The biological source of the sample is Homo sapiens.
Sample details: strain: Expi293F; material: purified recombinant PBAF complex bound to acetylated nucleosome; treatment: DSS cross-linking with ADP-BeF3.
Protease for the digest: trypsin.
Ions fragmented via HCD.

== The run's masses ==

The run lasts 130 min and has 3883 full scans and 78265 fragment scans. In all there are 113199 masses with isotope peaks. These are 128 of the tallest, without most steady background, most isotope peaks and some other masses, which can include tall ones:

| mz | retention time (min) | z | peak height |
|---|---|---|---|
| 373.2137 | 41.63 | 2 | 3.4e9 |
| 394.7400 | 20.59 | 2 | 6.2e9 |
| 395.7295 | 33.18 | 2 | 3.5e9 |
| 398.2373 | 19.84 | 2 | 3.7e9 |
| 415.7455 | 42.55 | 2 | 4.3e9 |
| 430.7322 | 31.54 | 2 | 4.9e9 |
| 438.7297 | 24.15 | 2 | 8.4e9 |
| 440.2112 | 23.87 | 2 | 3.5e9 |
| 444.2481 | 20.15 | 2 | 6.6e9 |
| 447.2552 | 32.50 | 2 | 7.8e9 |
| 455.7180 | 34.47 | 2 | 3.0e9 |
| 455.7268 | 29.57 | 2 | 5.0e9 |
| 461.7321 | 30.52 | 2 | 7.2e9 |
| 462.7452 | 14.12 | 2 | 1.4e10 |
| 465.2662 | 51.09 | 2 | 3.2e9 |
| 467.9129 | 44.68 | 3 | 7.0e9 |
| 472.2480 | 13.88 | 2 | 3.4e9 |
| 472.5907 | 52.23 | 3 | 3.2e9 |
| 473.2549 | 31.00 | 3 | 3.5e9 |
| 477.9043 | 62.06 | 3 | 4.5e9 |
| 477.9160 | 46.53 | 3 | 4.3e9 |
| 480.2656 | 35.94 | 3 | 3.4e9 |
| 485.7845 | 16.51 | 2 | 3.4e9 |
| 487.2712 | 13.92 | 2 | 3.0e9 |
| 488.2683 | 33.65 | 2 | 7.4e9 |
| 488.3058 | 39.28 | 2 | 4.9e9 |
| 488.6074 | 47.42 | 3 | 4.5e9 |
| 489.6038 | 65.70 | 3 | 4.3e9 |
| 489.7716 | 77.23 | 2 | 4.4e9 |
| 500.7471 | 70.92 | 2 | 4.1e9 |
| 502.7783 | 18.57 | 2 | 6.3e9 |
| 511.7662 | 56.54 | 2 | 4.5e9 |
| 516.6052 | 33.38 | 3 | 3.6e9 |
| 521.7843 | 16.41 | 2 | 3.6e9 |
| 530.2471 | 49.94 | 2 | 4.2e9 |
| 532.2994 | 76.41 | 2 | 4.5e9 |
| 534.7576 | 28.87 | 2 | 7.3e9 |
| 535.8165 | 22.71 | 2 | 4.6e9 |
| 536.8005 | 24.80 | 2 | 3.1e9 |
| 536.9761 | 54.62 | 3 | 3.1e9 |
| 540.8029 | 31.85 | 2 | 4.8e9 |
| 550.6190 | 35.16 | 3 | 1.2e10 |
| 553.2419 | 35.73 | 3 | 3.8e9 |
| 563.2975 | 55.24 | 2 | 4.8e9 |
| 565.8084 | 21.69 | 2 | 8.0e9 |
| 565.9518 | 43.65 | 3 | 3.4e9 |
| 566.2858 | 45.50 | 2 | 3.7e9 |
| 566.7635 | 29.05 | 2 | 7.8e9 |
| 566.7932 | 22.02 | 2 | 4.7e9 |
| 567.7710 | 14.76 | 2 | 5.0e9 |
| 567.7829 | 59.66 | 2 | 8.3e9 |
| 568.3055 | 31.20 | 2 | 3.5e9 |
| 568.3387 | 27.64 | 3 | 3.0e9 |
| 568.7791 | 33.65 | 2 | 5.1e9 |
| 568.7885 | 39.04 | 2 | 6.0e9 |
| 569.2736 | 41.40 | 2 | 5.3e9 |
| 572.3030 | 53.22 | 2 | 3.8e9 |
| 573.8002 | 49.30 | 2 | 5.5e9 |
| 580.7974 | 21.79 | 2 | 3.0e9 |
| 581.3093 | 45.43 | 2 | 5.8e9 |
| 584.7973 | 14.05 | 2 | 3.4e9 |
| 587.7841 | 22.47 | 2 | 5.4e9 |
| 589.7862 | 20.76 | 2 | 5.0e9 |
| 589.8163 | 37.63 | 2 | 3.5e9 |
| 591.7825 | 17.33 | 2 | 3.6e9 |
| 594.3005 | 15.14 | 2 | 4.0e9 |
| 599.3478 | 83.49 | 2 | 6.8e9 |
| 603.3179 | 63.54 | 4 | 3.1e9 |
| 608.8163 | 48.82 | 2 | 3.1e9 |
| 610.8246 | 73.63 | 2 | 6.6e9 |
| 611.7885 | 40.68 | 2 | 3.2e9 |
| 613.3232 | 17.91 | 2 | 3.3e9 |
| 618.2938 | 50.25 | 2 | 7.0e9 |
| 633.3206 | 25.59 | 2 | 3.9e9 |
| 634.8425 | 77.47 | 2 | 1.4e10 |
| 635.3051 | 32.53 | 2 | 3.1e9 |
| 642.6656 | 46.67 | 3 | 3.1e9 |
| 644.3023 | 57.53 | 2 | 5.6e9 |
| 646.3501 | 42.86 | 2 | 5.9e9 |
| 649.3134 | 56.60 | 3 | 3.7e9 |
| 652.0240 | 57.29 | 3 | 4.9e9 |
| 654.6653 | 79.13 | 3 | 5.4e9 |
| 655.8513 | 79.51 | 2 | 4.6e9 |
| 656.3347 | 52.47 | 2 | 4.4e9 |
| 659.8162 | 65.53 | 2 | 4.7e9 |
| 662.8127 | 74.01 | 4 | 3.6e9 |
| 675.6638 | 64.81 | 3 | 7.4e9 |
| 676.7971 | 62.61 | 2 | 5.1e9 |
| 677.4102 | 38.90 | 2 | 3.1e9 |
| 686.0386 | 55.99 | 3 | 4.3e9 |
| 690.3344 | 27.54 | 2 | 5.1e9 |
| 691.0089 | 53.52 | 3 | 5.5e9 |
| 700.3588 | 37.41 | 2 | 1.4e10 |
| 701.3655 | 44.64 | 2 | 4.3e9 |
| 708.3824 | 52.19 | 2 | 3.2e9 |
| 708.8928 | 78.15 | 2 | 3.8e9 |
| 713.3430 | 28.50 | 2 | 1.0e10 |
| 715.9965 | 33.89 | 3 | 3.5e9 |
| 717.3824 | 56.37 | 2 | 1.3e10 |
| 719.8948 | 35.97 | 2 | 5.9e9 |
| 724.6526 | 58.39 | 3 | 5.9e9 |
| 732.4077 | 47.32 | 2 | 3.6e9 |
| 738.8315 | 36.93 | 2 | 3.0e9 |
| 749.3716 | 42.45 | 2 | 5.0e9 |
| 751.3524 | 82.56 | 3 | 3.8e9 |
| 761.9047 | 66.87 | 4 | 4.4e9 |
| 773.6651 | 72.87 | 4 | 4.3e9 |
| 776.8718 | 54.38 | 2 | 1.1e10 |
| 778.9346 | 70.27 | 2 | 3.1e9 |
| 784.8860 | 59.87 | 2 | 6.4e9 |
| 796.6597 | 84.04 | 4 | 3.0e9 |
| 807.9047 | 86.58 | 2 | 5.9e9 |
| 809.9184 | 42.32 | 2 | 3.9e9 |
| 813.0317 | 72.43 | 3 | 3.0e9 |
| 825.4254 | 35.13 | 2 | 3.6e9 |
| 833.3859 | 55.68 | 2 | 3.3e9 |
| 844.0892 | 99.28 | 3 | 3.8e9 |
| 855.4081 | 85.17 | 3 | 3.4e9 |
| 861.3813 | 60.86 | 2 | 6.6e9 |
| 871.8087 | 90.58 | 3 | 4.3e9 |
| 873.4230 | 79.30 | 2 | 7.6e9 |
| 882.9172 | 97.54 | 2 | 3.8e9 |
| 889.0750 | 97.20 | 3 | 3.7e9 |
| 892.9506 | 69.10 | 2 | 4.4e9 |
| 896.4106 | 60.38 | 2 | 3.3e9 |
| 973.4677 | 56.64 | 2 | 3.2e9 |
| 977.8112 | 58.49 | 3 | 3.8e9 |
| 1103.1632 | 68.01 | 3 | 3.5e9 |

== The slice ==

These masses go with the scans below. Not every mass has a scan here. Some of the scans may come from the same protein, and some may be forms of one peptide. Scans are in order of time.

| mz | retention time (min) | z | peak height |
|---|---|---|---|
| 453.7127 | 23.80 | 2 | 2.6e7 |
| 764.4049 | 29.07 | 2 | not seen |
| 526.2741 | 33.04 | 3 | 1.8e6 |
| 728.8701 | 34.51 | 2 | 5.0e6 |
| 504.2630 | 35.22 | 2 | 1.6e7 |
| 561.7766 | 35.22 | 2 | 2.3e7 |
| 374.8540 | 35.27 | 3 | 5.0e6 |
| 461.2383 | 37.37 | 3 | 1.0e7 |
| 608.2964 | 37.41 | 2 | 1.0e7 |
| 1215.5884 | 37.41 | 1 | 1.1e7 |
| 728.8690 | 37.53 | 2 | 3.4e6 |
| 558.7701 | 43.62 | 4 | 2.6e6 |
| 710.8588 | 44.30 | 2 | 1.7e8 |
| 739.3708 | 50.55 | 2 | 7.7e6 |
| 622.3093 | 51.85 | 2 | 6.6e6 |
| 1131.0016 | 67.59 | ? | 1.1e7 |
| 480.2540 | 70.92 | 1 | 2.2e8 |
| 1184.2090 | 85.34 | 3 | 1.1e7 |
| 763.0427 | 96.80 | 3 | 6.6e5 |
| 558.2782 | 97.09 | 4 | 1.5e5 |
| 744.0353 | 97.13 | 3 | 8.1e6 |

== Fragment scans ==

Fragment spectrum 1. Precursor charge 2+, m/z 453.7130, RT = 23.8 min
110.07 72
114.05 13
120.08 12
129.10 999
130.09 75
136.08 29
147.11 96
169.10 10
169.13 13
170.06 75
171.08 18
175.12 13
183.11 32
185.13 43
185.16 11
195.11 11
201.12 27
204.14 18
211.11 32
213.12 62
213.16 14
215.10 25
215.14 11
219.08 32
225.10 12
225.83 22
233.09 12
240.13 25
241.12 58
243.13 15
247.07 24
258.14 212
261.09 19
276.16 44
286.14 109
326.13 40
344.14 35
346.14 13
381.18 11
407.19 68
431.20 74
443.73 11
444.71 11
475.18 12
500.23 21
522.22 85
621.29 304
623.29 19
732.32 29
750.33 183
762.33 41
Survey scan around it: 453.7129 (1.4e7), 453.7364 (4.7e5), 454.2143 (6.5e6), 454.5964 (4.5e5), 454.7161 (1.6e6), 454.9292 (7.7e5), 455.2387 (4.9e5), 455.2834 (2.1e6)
Putative peptide: (cam)-VEVDMEK
Certainty: 85%
Protein: SWI/SNF-related matrix-associated actin-dependent regulator of chromatin subfamily E member 1 (SMARCE1, Q969G3) (or a close relative)
What each peak is: a1 at 129.10 | y5 at 621.29 | a2 at 258.14 | y6 at 750.33 | b2 at 286.14 | y1 at 147.11 | y4 at 522.22 | y1-NH3 at 130.09 | y3 at 407.19 | y2 at 276.16 | internal EVD-H2O at 326.13 | internal EVD at 344.14 | internal DM-CO at 219.08 | y6-H2O at 732.32 | internal VD at 215.10 | internal DM at 247.07 | b4 at 500.23 | internal ME at 261.09 | internal VDM at 346.14 | internal EVDM at 475.18 | internal ME-CO at 233.09 | precursor-H2O++ at 444.71

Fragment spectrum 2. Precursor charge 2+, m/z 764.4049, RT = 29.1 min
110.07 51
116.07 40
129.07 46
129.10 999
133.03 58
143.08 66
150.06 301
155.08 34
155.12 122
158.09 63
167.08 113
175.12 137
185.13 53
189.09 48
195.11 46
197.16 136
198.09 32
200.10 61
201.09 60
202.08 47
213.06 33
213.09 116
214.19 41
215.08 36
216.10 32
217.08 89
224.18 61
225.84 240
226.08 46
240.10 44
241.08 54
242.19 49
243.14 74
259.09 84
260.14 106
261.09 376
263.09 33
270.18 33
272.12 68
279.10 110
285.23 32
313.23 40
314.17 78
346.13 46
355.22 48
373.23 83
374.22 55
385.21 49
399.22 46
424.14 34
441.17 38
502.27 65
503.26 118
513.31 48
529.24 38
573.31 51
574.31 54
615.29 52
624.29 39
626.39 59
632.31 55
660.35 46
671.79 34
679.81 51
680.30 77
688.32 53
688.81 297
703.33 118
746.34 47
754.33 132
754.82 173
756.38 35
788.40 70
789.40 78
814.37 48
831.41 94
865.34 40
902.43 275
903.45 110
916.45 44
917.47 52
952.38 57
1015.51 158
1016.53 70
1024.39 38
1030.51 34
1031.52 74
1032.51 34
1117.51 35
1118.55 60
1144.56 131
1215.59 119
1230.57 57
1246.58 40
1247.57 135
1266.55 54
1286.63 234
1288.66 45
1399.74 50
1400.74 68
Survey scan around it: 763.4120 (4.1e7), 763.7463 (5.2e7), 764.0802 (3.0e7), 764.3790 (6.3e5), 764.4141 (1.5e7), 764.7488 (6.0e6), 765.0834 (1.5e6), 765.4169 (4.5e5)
Putative peptide: KIAAEIAQAEEQAR
Certainty: 99%
Protein: SWI/SNF-related matrix-associated actin-dependent regulator of chromatin subfamily E member 1 (SMARCE1, Q969G3)
What each peak is: y8 at 902.43 | y12 at 1286.63 | y9 at 1015.51 | y1 at 175.12 | y10 at 1144.56 | y11 at 1215.59 | y4 at 503.26 | y6 at 703.33 | y7 at 831.41 | internal AEI at 314.17 | y13 isotope at 1400.74 | internal AAE at 272.12 | y1-NH3 at 158.09 | b2-H2O at 224.18 | b6 at 626.39 | y3 at 374.22 | y5 at 632.31 | y13 at 1399.74 | b2 at 242.19 | internal IAAE at 385.21 | b5 at 513.31 | y7-NH3 at 814.37 | a2 at 214.19 | b3 at 313.23 | a3 at 285.23

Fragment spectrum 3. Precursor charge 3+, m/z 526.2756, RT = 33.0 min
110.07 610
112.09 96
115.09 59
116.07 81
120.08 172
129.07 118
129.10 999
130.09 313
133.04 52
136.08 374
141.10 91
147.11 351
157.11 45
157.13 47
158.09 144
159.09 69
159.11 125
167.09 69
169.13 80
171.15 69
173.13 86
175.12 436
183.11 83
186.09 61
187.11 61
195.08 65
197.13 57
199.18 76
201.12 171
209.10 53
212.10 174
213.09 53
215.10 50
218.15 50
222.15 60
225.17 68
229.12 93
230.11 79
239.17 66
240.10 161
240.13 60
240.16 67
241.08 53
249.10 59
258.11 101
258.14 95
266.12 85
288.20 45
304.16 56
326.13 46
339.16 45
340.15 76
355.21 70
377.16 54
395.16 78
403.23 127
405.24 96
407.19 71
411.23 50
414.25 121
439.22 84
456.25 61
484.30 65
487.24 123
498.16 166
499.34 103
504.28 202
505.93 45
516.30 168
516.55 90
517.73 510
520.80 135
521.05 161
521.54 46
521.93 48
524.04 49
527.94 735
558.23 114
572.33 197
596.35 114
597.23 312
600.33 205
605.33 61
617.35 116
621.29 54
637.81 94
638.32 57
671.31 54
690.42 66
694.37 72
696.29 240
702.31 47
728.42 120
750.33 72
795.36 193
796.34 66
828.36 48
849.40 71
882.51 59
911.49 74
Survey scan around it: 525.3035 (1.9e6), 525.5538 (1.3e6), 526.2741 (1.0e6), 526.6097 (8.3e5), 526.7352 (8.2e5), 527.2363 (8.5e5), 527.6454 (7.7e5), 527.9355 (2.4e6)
Relative to scan 1, this peptide measures about 670.39 Da heavier. Recurring here: scan 1's y1, y3, y5 and y6.
Putative peptide: RLC(cam)GLKVEVDMEK
Certainty: 90%
Protein: SWI/SNF-related matrix-associated actin-dependent regulator of chromatin subfamily E member 1 (SMARCE1, Q969G3)
What each peak is: y1-H2O at 129.10 | y1 at 147.11 | y1-NH3 at 130.09 | b5 at 600.33 | a5 at 572.33 | b4 at 487.24 | b7++ at 414.25 | b6 at 728.42 | imm(R-NH3) at 112.09 | b7-H2O++ at 405.24 | y2-H2O at 258.14 | y6 at 750.33 | y3 at 407.19 | y7 at 849.40 | y5 at 621.29 | imm(C(cam)) at 133.04

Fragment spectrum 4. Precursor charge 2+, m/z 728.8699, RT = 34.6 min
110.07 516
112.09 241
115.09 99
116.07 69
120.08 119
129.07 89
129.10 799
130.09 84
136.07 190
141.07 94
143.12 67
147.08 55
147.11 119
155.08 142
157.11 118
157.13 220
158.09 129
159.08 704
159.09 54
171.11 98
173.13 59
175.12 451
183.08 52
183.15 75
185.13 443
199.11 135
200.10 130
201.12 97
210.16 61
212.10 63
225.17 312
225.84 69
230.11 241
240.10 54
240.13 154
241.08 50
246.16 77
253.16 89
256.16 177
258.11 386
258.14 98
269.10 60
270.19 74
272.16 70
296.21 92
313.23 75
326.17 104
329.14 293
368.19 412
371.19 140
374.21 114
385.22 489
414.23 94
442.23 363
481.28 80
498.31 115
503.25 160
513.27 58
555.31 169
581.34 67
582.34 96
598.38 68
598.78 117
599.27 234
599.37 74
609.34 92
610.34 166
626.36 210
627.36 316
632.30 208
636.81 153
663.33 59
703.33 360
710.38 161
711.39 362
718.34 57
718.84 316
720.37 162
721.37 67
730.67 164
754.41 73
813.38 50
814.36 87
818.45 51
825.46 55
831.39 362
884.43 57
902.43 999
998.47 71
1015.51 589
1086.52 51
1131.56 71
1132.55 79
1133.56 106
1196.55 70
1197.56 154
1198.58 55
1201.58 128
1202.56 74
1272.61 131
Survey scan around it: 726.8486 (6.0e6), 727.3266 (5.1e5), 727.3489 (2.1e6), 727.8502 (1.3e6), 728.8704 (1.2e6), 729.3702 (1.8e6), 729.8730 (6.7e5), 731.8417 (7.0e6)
Against scan 2, this peptide measures about 71.07 Da lighter. Shared peaks include scan 2's y1, y3, y4, y5, y6, y7, y8 and y9. Moved by the same mass: scan 2's b5 to 442.23 (b4 here), b6 to 555.31 (b5 here).
Putative peptide: IAAE(cam)IAQAEEQAR
Certainty: 90%
Protein: SWI/SNF-related matrix-associated actin-dependent regulator of chromatin subfamily E member 1 (SMARCE1, Q969G3)
What each peak is: y8 at 902.43 | y9 at 1015.51 | y1 at 175.12 | b2 at 185.13 | b4 at 442.23 | y7 at 831.39 | y6 at 703.33 | internal AAE(cam) at 329.14 | imm(R-NH3) at 112.09 | a2 at 157.13 | y5 at 632.30 | b3 at 256.16 | b5 at 555.31 | y4 at 503.25 | y11++ at 636.81 | internal AE(cam)I at 371.19 | y11 at 1272.61 | y1-NH3 at 158.09 | y10 at 1201.58 | y1-H2O at 157.11 | y3 at 374.21 | a4 at 414.23 | y7-NH3 at 814.36 | y2 at 246.16 | b7 at 754.41 | y12-H2O++ at 663.33 | y7-H2O at 813.38

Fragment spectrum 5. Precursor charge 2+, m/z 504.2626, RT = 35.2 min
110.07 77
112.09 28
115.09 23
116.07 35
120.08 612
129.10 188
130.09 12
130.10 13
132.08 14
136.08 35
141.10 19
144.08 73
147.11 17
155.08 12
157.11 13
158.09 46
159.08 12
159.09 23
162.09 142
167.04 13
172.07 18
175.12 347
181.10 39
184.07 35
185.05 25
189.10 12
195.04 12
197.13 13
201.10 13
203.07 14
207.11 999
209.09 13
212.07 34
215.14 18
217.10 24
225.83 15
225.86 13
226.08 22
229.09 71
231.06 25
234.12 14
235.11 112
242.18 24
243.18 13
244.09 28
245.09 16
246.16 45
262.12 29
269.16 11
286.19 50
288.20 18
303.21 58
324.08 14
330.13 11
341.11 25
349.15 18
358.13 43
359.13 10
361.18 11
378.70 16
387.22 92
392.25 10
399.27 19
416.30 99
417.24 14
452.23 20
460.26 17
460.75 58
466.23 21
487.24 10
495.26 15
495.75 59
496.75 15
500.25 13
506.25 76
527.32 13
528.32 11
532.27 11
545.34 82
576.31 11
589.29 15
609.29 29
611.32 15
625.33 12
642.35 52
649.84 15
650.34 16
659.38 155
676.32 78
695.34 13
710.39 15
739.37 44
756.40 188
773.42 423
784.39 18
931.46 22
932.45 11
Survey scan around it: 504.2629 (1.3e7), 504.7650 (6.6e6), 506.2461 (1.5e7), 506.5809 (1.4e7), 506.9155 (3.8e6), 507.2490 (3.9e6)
Putative peptide: SFNNELKR
Certainty: 99%
Protein: SWI/SNF-related matrix-associated actin-dependent regulator of chromatin subfamily E member 1 (SMARCE1, Q969G3)
What each peak is: a2 at 207.11 | imm(F) at 120.08 | y6 at 773.42 | y1 at 175.12 | y6-NH3 at 756.40 | y5 at 659.38 | b2 at 235.11 | y3 at 416.30 | y6++ at 387.22 | y4 at 545.34 | internal NN at 229.09 | precursor-NH3++ at 495.75 | y7++ at 460.75 | y2 at 303.21 | y5-NH3 at 642.35 | y2-NH3 at 286.19 | y1-NH3 at 158.09 | internal NNE at 358.13 | internal FN at 262.12 | imm(R-NH3) at 112.09 | internal NE at 244.09 | internal LK at 242.18 | internal NE-H2O at 226.08 | y7-NH3++ at 452.23 | y3-NH3 at 399.27 | b3 at 349.15 | y6-NH3++ at 378.70 | precursor-H2O++ at 495.26 | internal FN-CO at 234.12 | internal NN-CO at 201.10 | y4-H2O at 527.32 | y1-H2O at 157.11

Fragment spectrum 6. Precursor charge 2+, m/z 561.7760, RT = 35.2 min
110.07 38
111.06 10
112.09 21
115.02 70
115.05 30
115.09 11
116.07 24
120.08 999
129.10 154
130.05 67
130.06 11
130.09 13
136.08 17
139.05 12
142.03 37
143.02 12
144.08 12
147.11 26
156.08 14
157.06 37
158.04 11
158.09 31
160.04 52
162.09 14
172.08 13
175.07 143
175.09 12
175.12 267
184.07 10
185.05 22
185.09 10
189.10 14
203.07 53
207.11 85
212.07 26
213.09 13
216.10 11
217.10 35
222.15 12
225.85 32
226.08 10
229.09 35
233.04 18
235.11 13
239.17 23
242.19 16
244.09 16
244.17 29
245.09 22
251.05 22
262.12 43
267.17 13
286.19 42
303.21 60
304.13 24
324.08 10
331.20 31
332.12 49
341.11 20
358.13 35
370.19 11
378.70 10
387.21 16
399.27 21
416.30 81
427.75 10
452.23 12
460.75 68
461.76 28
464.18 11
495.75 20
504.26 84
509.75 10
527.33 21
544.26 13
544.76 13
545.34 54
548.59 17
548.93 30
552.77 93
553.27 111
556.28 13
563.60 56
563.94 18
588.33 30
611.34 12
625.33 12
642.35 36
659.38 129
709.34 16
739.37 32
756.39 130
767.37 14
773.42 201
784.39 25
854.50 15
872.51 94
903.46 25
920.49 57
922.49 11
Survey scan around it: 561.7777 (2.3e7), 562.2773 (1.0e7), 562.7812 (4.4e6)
Against scan 5, the neutral mass is about 115.03 Da heavier. The two peak together, so the shorter may have broken off the longer in the ion source. Shared peaks include scan 5's y1, y2, y3, y4, y5, y6, y6++ and y7++. Moved by the same mass: scan 5's b3 to 464.18 (b4 here).
Putative peptide: DSFNNELKR
Certainty: 99%
Protein: SWI/SNF-related matrix-associated actin-dependent regulator of chromatin subfamily E member 1 (SMARCE1, Q969G3)
What each peak is: imm(F) at 120.08 | y1 at 175.12 | y6 at 773.42 | a2 at 175.07 | y6-NH3 at 756.39 | y5 at 659.38 | precursor-NH3++ at 553.27 | precursor-H2O++ at 552.77 | internal SF-CO at 207.11 | y8++ at 504.26 | y3 at 416.30 | y7++ at 460.75 | y2 at 303.21 | y7 at 920.49 | y4 at 545.34 | b2 at 203.07 | b3-H2O at 332.12 | internal FN at 262.12 | y2-NH3 at 286.19 | y5-NH3 at 642.35 | internal NN at 229.09 | internal NNE at 358.13 | internal SF-H2O at 217.10 | y1-NH3 at 158.09 | y7-NH3 at 903.46 | b2-H2O at 185.05 | y3-NH3 at 399.27 | imm(R-NH3) at 112.09 | y4-H2O at 527.33 | y8-NH3++ at 495.75 | y6++ at 387.21 | internal NE at 244.09 | internal LK at 242.19 | internal SF at 235.11 | y7-NH3++ at 452.23 | internal NE-CO at 216.10 | b4 at 464.18 | internal NE-H2O at 226.08 | y6-NH3++ at 378.70

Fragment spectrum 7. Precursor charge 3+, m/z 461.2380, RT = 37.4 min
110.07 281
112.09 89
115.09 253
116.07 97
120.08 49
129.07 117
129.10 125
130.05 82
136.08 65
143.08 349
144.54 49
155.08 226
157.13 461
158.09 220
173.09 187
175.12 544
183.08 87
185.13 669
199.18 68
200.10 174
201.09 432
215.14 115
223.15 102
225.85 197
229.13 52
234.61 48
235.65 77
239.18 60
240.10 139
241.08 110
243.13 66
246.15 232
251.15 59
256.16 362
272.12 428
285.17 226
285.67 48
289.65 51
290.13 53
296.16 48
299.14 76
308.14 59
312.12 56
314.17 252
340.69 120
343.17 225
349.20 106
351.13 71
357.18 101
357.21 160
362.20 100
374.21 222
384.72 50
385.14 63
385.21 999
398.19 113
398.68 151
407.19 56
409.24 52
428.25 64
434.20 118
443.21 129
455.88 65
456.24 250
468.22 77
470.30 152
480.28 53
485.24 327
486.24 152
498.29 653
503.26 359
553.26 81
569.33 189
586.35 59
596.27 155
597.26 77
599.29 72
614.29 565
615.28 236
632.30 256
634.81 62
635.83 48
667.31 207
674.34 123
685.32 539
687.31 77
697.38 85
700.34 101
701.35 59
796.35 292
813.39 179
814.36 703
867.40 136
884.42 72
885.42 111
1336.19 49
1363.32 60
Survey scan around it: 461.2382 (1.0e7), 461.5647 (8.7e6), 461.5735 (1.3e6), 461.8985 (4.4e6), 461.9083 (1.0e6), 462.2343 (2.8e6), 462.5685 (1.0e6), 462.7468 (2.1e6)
Against scan 4, the neutral mass is about 75.03 Da lighter. Shared peaks include that scan's b2, b3, y1, y2, y3 and y4. Shifted by that mass, divided by the ion's charge: scan 4's y11++ to 599.29.
Putative peptide: IAAEIAQAE(-h2o)EQAR
Certainty: 70%
Competing matches: IAAEIAQAEE(-h2o)QAR (confidence 15%)
Protein: SWI/SNF-related matrix-associated actin-dependent regulator of chromatin subfamily E member 1 (SMARCE1, Q969G3)
What each peak is (first sequence): b4 at 385.21 | b2 at 185.13 | b5 at 498.29 | y5 at 614.29 | y1 at 175.12 | y6 at 685.32 | a2 at 157.13 | internal AE at 201.09 | internal AAE at 272.12 | b3 at 256.16 | y4 at 503.26 | internal AA at 143.08 | y4-H2O at 485.24 | y7-NH3 at 796.35 | internal AA-CO at 115.09 | internal AEI at 314.17 | y2 at 246.15 | internal AE(-h2o)-CO at 155.08 | y6++ at 343.17 | y3 at 374.21 | y1-NH3 at 158.09 | y6-H2O at 667.31 | b6 at 569.33 | internal AE-CO at 173.09 | y7 at 813.39 | internal AQ at 200.10 | a4 at 357.21 | y5-H2O at 596.27 | a5 at 470.30 | y7-NH3++ at 398.68 | y8-NH3 at 867.40 | y8-NH3++ at 434.20 | internal EI-CO at 215.14 | y7-H2O++ at 398.19 | internal E(-h2o)E at 241.08 | y3-NH3 at 357.18 | imm(R-NH3) at 112.09 | internal AE(-h2o) at 183.08 | b7 at 697.38 | y5-NH3 at 597.26 | y5-NH3++ at 299.14 | y11++ at 599.29 | y8 at 884.42 | internal EI at 243.13 | y12++ at 634.81 | internal AE(-h2o)E at 312.12 | y7++ at 407.19 | b5-H2O at 480.28 | y2-NH3 at 229.13 | internal AEI-H2O at 296.16

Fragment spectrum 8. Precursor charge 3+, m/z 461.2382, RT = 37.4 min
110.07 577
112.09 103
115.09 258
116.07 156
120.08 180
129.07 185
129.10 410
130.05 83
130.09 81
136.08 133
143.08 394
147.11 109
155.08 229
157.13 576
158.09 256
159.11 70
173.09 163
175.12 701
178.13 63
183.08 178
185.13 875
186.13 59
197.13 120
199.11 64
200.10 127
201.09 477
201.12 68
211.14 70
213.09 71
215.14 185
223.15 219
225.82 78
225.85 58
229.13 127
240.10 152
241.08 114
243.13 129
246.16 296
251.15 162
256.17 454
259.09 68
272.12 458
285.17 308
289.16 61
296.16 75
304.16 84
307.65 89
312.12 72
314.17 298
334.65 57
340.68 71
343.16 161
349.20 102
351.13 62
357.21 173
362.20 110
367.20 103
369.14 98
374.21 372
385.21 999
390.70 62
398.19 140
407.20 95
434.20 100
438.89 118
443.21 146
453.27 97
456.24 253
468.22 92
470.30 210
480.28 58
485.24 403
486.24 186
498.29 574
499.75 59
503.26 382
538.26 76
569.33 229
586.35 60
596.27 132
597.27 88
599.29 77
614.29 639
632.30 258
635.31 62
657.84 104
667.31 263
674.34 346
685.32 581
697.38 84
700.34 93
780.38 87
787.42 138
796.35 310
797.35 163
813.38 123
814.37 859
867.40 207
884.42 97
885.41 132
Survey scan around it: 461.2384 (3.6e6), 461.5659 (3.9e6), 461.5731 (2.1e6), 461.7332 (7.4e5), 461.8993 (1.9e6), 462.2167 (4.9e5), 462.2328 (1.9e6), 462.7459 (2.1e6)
Putative peptide: none found

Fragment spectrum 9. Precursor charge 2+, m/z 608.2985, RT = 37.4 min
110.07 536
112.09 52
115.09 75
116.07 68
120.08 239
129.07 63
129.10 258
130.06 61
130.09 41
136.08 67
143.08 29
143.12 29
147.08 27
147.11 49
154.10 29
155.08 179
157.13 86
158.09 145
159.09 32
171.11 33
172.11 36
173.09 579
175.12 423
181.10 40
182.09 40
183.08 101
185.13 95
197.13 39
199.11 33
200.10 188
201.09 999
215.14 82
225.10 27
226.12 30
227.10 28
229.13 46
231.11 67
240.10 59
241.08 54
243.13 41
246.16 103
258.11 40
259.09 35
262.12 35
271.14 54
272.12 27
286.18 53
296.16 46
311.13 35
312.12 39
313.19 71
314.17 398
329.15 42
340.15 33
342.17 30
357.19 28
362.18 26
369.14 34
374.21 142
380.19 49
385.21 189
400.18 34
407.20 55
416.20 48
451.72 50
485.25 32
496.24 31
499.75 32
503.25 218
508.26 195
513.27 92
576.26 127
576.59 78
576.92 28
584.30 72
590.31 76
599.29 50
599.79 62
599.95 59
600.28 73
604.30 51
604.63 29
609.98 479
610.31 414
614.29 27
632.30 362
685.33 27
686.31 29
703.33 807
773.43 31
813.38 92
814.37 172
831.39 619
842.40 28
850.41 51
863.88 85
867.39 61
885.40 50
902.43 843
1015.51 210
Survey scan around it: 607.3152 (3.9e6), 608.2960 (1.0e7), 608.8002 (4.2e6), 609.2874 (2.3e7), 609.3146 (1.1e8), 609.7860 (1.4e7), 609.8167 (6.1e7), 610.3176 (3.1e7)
Against scan 4, the neutral mass is about 241.14 Da lighter. The peaks in common include scan 4's y2, y3, y4, y5, y6, y7, y8 and y9. Moved by the same mass: that scan's b4 to 201.09 (b2 here), b5 to 314.17 (b3 here), b7 to 513.27 (b5 here).
Putative peptide: AEIAQAEEQAR
Certainty: 99%
Protein: SWI/SNF-related matrix-associated actin-dependent regulator of chromatin subfamily E member 1 (SMARCE1, Q969G3)
What each peak is: b2 at 201.09 | y8 at 902.43 | y6 at 703.33 | y7 at 831.39 | a2 at 173.09 | y1 at 175.12 | b3 at 314.17 | y5 at 632.30 | y4 at 503.25 | y9 at 1015.51 | y9++ at 508.26 | b4 at 385.21 | internal AQ at 200.10 | y7-NH3 at 814.37 | y1-NH3 at 158.09 | y3 at 374.21 | y2 at 246.16 | b2-H2O at 183.08 | internal IA at 185.13 | y7-H2O at 813.38 | b5 at 513.27 | internal IA-CO at 157.13 | internal EI-CO at 215.14 | b6 at 584.30 | internal IAQ at 313.19 | precursor-NH3++ at 599.79 | internal EQ-H2O at 240.10 | y7-H2O++ at 407.20 | internal AQA at 271.14 | internal EE-H2O at 241.08 | a3 at 286.18 | imm(R-NH3) at 112.09 | precursor-H2O++ at 599.29 | y8-NH3 at 885.40 | y8++ at 451.72 | y7++ at 416.20 | b3-H2O at 296.16 | y2-NH3 at 229.13 | internal QAE at 329.15 | internal EI at 243.13 | internal EQ at 258.11 | internal AQ-CO at 172.11 | internal QAE-H2O at 311.13 | internal EE at 259.09 | internal AQAE at 400.18 | y9-NH3++ at 499.75 | b5-NH3 at 496.24 | y6-NH3 at 686.31 | y3-NH3 at 357.19 | y5-H2O at 614.29

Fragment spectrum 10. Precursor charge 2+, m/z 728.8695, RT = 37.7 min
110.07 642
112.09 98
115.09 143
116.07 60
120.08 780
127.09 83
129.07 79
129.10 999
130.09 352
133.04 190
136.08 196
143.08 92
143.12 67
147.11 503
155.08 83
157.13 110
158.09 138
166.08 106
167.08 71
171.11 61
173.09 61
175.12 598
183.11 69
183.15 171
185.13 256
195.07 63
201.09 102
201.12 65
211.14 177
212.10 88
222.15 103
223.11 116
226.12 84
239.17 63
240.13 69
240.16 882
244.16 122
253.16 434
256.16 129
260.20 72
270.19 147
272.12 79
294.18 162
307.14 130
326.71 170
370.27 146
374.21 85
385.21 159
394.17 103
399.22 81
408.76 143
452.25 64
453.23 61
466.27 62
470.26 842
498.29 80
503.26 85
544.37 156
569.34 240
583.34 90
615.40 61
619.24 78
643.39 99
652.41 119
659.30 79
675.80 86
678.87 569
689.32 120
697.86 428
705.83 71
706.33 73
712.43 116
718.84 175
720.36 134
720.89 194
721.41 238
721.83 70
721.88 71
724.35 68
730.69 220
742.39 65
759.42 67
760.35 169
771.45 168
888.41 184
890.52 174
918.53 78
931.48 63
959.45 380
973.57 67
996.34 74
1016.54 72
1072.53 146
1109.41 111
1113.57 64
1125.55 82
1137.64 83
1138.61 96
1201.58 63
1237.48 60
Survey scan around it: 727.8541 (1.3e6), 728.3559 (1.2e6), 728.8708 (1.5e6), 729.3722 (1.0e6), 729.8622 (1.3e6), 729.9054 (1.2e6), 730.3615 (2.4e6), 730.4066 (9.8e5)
Same precursor as scan 4, but 3 min later. A modification may sit on another residue here, which would move the fragments between the two sites. Recurring here: that scan's b2, b3, y1, y3, y4 and y10.
Putative peptide: IAAEIAQAE(cam)EQAR
Certainty: 70%
Protein: SWI/SNF-related matrix-associated actin-dependent regulator of chromatin subfamily E member 1 (SMARCE1, Q969G3), if the peptide is right
What each peak is: y1 at 175.12 | y8 at 959.45 | b2 at 185.13 | y7 at 888.41 | y6 at 760.35 | b4 at 385.21 | y9 at 1072.53 | y1-NH3 at 158.09 | precursor-NH3++ at 720.36 | b3 at 256.16 | y5 at 689.32 | a2 at 157.13 | imm(R-NH3) at 112.09 | y3 at 374.21 | y4 at 503.26 | b5 at 498.29 | y10 at 1201.58

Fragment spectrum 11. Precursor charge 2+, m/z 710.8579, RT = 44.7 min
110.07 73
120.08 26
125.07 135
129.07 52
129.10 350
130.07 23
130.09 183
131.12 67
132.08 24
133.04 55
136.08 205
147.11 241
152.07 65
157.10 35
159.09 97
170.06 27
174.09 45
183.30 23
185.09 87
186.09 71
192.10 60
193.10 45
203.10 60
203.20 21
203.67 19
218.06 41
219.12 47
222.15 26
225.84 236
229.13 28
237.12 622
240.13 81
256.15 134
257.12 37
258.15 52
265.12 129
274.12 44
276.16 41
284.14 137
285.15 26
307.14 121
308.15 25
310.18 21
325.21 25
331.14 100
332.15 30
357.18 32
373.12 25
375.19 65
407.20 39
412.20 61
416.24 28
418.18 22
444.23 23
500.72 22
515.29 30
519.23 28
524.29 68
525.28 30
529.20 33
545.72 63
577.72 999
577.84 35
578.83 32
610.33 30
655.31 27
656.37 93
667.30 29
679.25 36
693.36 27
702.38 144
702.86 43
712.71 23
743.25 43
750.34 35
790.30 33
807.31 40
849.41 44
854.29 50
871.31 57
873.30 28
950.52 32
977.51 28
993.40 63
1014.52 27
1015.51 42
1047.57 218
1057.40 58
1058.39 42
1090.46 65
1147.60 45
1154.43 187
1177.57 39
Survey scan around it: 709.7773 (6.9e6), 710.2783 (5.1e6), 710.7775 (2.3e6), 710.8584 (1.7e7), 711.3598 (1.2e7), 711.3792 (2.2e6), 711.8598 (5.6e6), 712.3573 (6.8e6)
Relative to scan 3, the neutral mass is about 156.10 Da lighter. The peaks in common include that scan's y1, y3, y6 and y7. Shifted by that mass: that scan's b4 to 331.14 (b3 here), b5 to 444.23 (b4 here).
Putative peptide: LC(cam)GLKVEVDMEK
Certainty: 90%
Protein: SWI/SNF-related matrix-associated actin-dependent regulator of chromatin subfamily E member 1 (SMARCE1, Q969G3)
What each peak is: y1-H2O at 129.10 | y1 at 147.11 | y1-NH3 at 130.09 | b3 at 331.14 | imm(C(cam)) at 133.04 | y2-H2O at 258.15 | y10 at 1147.60 | b2 at 274.12 | y7 at 849.41 | y2 at 276.16 | y3 at 407.20 | y6 at 750.34 | y8 at 977.51 | b9 at 1014.52 | b4 at 444.23

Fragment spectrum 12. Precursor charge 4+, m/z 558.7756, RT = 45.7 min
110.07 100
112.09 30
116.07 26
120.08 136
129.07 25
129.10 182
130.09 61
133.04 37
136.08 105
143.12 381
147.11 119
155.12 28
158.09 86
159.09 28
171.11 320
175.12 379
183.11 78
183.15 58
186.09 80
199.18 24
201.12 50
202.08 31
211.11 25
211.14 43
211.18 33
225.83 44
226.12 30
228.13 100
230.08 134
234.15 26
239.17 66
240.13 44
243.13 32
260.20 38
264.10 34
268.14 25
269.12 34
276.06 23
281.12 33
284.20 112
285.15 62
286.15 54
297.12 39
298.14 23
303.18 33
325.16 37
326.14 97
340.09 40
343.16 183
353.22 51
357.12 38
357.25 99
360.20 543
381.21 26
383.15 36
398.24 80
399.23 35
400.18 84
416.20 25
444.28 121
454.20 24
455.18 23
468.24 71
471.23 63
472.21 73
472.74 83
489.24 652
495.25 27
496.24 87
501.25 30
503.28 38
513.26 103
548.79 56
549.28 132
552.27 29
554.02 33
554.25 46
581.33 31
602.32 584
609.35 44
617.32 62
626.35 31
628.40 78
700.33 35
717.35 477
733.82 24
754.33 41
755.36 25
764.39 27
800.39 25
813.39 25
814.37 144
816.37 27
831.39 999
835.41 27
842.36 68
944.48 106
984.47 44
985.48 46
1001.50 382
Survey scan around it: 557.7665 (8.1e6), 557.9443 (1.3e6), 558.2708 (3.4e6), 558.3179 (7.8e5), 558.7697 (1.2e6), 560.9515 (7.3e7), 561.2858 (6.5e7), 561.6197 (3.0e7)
Putative peptide: no peptide assigned

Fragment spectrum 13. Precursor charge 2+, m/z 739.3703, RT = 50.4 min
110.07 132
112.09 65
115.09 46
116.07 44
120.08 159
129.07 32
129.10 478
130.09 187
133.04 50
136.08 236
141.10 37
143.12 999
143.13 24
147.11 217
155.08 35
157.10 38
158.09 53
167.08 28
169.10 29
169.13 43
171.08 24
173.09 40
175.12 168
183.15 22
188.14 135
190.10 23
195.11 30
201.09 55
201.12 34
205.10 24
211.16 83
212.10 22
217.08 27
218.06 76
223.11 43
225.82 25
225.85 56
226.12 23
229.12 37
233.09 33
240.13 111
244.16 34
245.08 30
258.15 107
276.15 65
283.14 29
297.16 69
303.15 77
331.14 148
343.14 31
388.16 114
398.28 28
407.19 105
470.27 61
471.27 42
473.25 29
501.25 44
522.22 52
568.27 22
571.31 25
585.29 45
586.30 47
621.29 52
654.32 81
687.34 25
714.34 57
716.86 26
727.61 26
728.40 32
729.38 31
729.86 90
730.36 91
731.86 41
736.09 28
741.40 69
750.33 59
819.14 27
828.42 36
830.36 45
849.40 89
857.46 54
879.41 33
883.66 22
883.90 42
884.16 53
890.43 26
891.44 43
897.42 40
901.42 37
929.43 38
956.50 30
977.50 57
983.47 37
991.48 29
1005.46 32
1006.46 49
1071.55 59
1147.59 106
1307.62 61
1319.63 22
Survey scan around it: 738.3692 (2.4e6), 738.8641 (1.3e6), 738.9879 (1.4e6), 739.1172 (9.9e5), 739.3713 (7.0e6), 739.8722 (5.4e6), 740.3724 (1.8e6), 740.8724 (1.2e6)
Against scan 11, this peptide measures about 57.02 Da heavier. Shared peaks include scan 11's y1, y2, y3, y6, y7, y8 and y10. Moved by the same mass: scan 11's b2 to 331.14, b3 to 388.16, b4 to 501.25, b9 to 1071.55.
Putative peptide: (cam)-LC(cam)GLKVEVDMEK
Certainty: 90%
Protein: SWI/SNF-related matrix-associated actin-dependent regulator of chromatin subfamily E member 1 (SMARCE1, Q969G3)
What each peak is: a1 at 143.12 | y1-H2O at 129.10 | y1 at 147.11 | y1-NH3 at 130.09 | b2 at 331.14 | b3 at 388.16 | y2-H2O at 258.15 | y10 at 1147.59 | y3 at 407.19 | precursor-H2O++ at 730.36 | y7 at 849.40 | y11++ at 654.32 | a2 at 303.15 | internal C(cam)G at 218.06 | y2 at 276.15 | y11 at 1307.62 | y6 at 750.33 | b9 at 1071.55 | y8 at 977.50 | b7 at 857.46 | y4 at 522.22 | y5 at 621.29 | imm(C(cam)) at 133.04 | b4 at 501.25 | internal VE at 229.12 | internal VE-CO at 201.12 | b6 at 728.40 | a4 at 473.25

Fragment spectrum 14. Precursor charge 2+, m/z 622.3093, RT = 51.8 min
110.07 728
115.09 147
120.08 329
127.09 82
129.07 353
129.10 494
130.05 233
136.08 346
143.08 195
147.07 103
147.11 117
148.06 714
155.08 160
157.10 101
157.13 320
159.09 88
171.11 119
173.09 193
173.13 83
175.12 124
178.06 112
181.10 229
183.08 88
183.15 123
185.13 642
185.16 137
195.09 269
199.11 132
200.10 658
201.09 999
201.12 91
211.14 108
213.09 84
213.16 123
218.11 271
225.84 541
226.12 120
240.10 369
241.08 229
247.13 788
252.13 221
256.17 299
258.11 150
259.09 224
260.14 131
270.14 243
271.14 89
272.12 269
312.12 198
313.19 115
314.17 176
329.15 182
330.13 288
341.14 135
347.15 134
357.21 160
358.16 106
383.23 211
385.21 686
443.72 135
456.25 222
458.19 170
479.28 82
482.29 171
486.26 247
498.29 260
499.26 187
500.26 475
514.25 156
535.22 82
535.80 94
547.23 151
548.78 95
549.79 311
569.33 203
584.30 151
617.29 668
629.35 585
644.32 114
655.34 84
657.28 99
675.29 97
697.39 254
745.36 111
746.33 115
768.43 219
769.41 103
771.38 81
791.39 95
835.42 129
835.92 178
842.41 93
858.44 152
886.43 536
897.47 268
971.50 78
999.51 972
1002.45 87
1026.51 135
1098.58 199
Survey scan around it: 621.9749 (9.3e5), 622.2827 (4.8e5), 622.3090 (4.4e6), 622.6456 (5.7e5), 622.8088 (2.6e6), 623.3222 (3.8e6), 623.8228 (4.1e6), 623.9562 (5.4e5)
Putative peptide: IAAEIAQAEEQA
Certainty: 99%
Protein: SWI/SNF-related matrix-associated actin-dependent regulator of chromatin subfamily E member 1 (SMARCE1, Q969G3)
What each peak is: y2-NH3 at 201.09 | b4 at 385.21 | y2-H2O at 200.10 | b2 at 185.13 | a2 at 157.13 | b3 at 256.17 | y3-NH3 at 330.13 | y2 at 218.11 | internal AAE at 272.12 | b9 at 897.47 | b5 at 498.29 | b7 at 697.39 | b8 at 768.43 | b6 at 569.33 | y3-H2O at 329.15 | internal AEI at 314.17 | y4-H2O at 458.19 | a4 at 357.21 | y5 at 547.23 | b10 at 1026.51 | y3 at 347.15 | y7 at 746.33 | internal IAQ at 313.19 | y6-H2O at 657.28 | y6 at 675.29 | internal AQA at 271.14

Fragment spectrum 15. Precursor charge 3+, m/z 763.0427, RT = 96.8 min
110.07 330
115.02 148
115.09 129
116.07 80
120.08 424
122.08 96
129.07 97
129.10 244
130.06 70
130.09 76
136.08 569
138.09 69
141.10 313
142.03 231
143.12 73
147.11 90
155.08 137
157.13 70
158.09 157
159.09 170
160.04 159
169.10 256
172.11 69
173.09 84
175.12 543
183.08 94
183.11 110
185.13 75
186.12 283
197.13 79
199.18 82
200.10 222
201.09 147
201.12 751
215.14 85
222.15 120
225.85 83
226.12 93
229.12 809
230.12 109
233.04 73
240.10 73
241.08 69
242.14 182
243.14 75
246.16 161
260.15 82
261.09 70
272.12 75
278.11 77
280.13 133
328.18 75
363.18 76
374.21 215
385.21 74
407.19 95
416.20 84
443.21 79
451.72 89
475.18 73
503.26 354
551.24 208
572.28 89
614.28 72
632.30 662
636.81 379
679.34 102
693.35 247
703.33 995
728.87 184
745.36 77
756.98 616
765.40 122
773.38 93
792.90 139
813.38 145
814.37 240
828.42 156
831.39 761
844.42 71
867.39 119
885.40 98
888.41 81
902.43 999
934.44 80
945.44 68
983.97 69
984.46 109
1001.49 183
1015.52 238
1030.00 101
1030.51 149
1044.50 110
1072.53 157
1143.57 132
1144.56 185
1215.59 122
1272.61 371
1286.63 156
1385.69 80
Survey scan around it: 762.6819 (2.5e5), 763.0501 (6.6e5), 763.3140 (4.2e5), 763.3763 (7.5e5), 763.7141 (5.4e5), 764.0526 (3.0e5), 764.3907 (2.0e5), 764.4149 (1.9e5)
Putative peptide: VEVDMEK(cam)IAAEIAQAEEQAR
Certainty: 45%
Competing matches: VEVDME(cam)KIAAEIAQAEEQAR (confidence 15%); VEVDM(cam)EKIAAEIAQAEEQAR (confidence 15%)
Protein: SWI/SNF-related matrix-associated actin-dependent regulator of chromatin subfamily E member 1 (SMARCE1, Q969G3), if the peptide is right
What each peak is (first sequence): y8 at 902.43 | y6 at 703.33 | b2 at 229.12 | y7 at 831.39 | a2 at 201.12 | y5 at 632.30 | y1 at 175.12 | b11++ at 636.81 | b11 at 1272.61 | y4 at 503.26 | b12++ at 693.35 | y7-NH3 at 814.37 | y9 at 1015.52 | internal AQ at 200.10 | y3 at 374.21 | y10 at 1144.56 | b13++ at 728.87 | b8 at 1001.49 | y2 at 246.16 | y1-NH3 at 158.09 | b9 at 1072.53 | b15++ at 828.42 | y12 at 1286.63 | y18++ isotope at 1030.51 | internal AE at 201.09 | y7-H2O at 813.38 | b14++ at 792.90 | b10 at 1143.57 | y11 at 1215.59 | b8-NH3 at 984.46 | y18++ at 1030.00 | y8-NH3 at 885.40 | y7-H2O++ at 407.19 | internal AE-H2O at 183.08 | y8++ at 451.72 | b10++ at 572.28 | internal AE-CO at 173.09 | y7++ at 416.20 | b7 at 888.41 | b12 at 1385.69 | b4 at 443.21 | internal IA at 185.13 | internal AAE at 272.12 | b3 at 328.18 | internal IAAE at 385.21 | internal EVDM at 475.18 | y5-H2O at 614.28 | internal IA-CO at 157.13 | internal ME at 261.09 | internal AQ-CO at 172.11

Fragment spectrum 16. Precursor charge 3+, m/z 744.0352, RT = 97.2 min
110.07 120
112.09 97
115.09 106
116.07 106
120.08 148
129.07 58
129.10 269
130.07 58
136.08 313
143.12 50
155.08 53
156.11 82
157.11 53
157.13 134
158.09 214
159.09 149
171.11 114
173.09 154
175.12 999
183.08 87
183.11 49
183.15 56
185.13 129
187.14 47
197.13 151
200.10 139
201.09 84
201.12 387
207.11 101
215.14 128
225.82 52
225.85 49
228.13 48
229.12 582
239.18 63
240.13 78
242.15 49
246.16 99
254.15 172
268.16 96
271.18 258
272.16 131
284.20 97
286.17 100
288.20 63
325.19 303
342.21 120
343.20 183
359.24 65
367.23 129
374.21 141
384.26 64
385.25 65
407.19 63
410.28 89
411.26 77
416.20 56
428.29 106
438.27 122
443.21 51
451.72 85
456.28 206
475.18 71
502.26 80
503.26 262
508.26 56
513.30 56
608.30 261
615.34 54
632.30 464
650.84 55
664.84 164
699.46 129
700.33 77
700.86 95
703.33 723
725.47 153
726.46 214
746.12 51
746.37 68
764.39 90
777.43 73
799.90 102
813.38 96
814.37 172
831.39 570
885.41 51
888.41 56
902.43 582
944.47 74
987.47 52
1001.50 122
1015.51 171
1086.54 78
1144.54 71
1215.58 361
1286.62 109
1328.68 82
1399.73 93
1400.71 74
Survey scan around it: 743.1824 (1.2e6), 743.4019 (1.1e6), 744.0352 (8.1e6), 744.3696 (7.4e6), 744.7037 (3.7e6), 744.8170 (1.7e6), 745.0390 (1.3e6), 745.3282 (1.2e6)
Compared with scan 2, this peptide measures about 702.29 Da heavier. Recurring here: that scan's y1, y3, y4, y5, y6, y8 and y12. Moved by the same mass: that scan's b2 to 944.47 (b8 here), b3 to 1015.51 (b9 here), b5 to 1215.58 (b11 here), b6 to 1328.68 (b12 here).
Putative peptide: VEVDMEKIAAEIAQAEEQAR
Certainty: 99%
Protein: SWI/SNF-related matrix-associated actin-dependent regulator of chromatin subfamily E member 1 (SMARCE1, Q969G3)
What each peak is: y1 at 175.12 | y6 at 703.33 | b2 at 229.12 | y8 at 902.43 | b7 at 831.39 | y5 at 632.30 | a2 at 201.12 | b11 at 1215.58 | y4 at 503.26 | b11++ at 608.30 | y1-NH3 at 158.09 | b9 at 1015.51 | b12++ at 664.84 | internal AE-CO at 173.09 | y3 at 374.21 | internal AQ at 200.10 | internal IA-CO at 157.13 | internal IA at 185.13 | y18++ at 1001.50 | y12 at 1286.62 | b15++ at 799.90 | y2 at 246.16 | imm(R-NH3) at 112.09 | b7-H2O at 813.38 | b14++ at 764.39 | internal AE-H2O at 183.08 | y8++ at 451.72 | internal AE at 201.09 | b12 at 1328.68 | b10 at 1086.54 | b8 at 944.47 | internal EVDM at 475.18 | internal KIAA at 384.26 | b7-H2O++ at 407.19 | b9++ at 508.26 | b7++ at 416.20 | y1-H2O at 157.11 | y8-NH3 at 885.41

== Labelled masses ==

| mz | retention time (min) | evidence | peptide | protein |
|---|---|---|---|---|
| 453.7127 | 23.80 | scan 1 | (cam)-VEVDMEK | SMARCE1 (or a close relative) |
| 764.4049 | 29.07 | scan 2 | KIAAEIAQAEEQAR | SMARCE1 |
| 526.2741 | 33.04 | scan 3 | RLC(cam)GLKVEVDMEK | SMARCE1 |
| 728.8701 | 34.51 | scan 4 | IAAE(cam)IAQAEEQAR | SMARCE1 |
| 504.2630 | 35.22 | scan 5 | SFNNELKR | SMARCE1 |
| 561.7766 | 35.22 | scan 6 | DSFNNELKR | SMARCE1 |
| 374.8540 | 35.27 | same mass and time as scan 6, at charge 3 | DSFNNELKR | SMARCE1 |
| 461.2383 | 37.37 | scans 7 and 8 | IAAEIAQAE(-h2o)EQAR (site uncertain) | SMARCE1 |
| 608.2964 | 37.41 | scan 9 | AEIAQAEEQAR | SMARCE1 |
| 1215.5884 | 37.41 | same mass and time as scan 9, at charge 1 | AEIAQAEEQAR | SMARCE1 |
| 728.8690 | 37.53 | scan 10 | IAAEIAQAE(cam)EQAR (uncertain) | SMARCE1, if the peptide is right |
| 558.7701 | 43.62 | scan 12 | unknown | - |
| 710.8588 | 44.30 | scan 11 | LC(cam)GLKVEVDMEK | SMARCE1 |
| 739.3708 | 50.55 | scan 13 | (cam)-LC(cam)GLKVEVDMEK | SMARCE1 |
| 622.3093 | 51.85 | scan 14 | IAAEIAQAEEQA | SMARCE1 |
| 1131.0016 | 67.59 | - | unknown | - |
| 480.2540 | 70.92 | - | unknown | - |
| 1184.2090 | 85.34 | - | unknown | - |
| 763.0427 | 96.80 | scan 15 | VEVDMEK(cam)IAAEIAQAEEQAR (only a guess) | SMARCE1, if the peptide is right |
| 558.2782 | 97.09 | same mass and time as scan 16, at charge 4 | VEVDMEKIAAEIAQAEEQAR | SMARCE1 |
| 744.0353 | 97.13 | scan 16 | VEVDMEKIAAEIAQAEEQAR | SMARCE1 |

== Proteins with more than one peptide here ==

- Scans 1, 2, 3, 4, 5, 6, 7, 9, 11, 13, 14 and 16: 10 peptides of SWI/SNF-related matrix-associated actin-dependent regulator of chromatin subfamily E member 1 (SMARCE1, Q969G3). These scans cover residues 264-297 of its 411 residues. 1 of the peptides could also come from a close relative. Scans 10 and 15 may belong here too.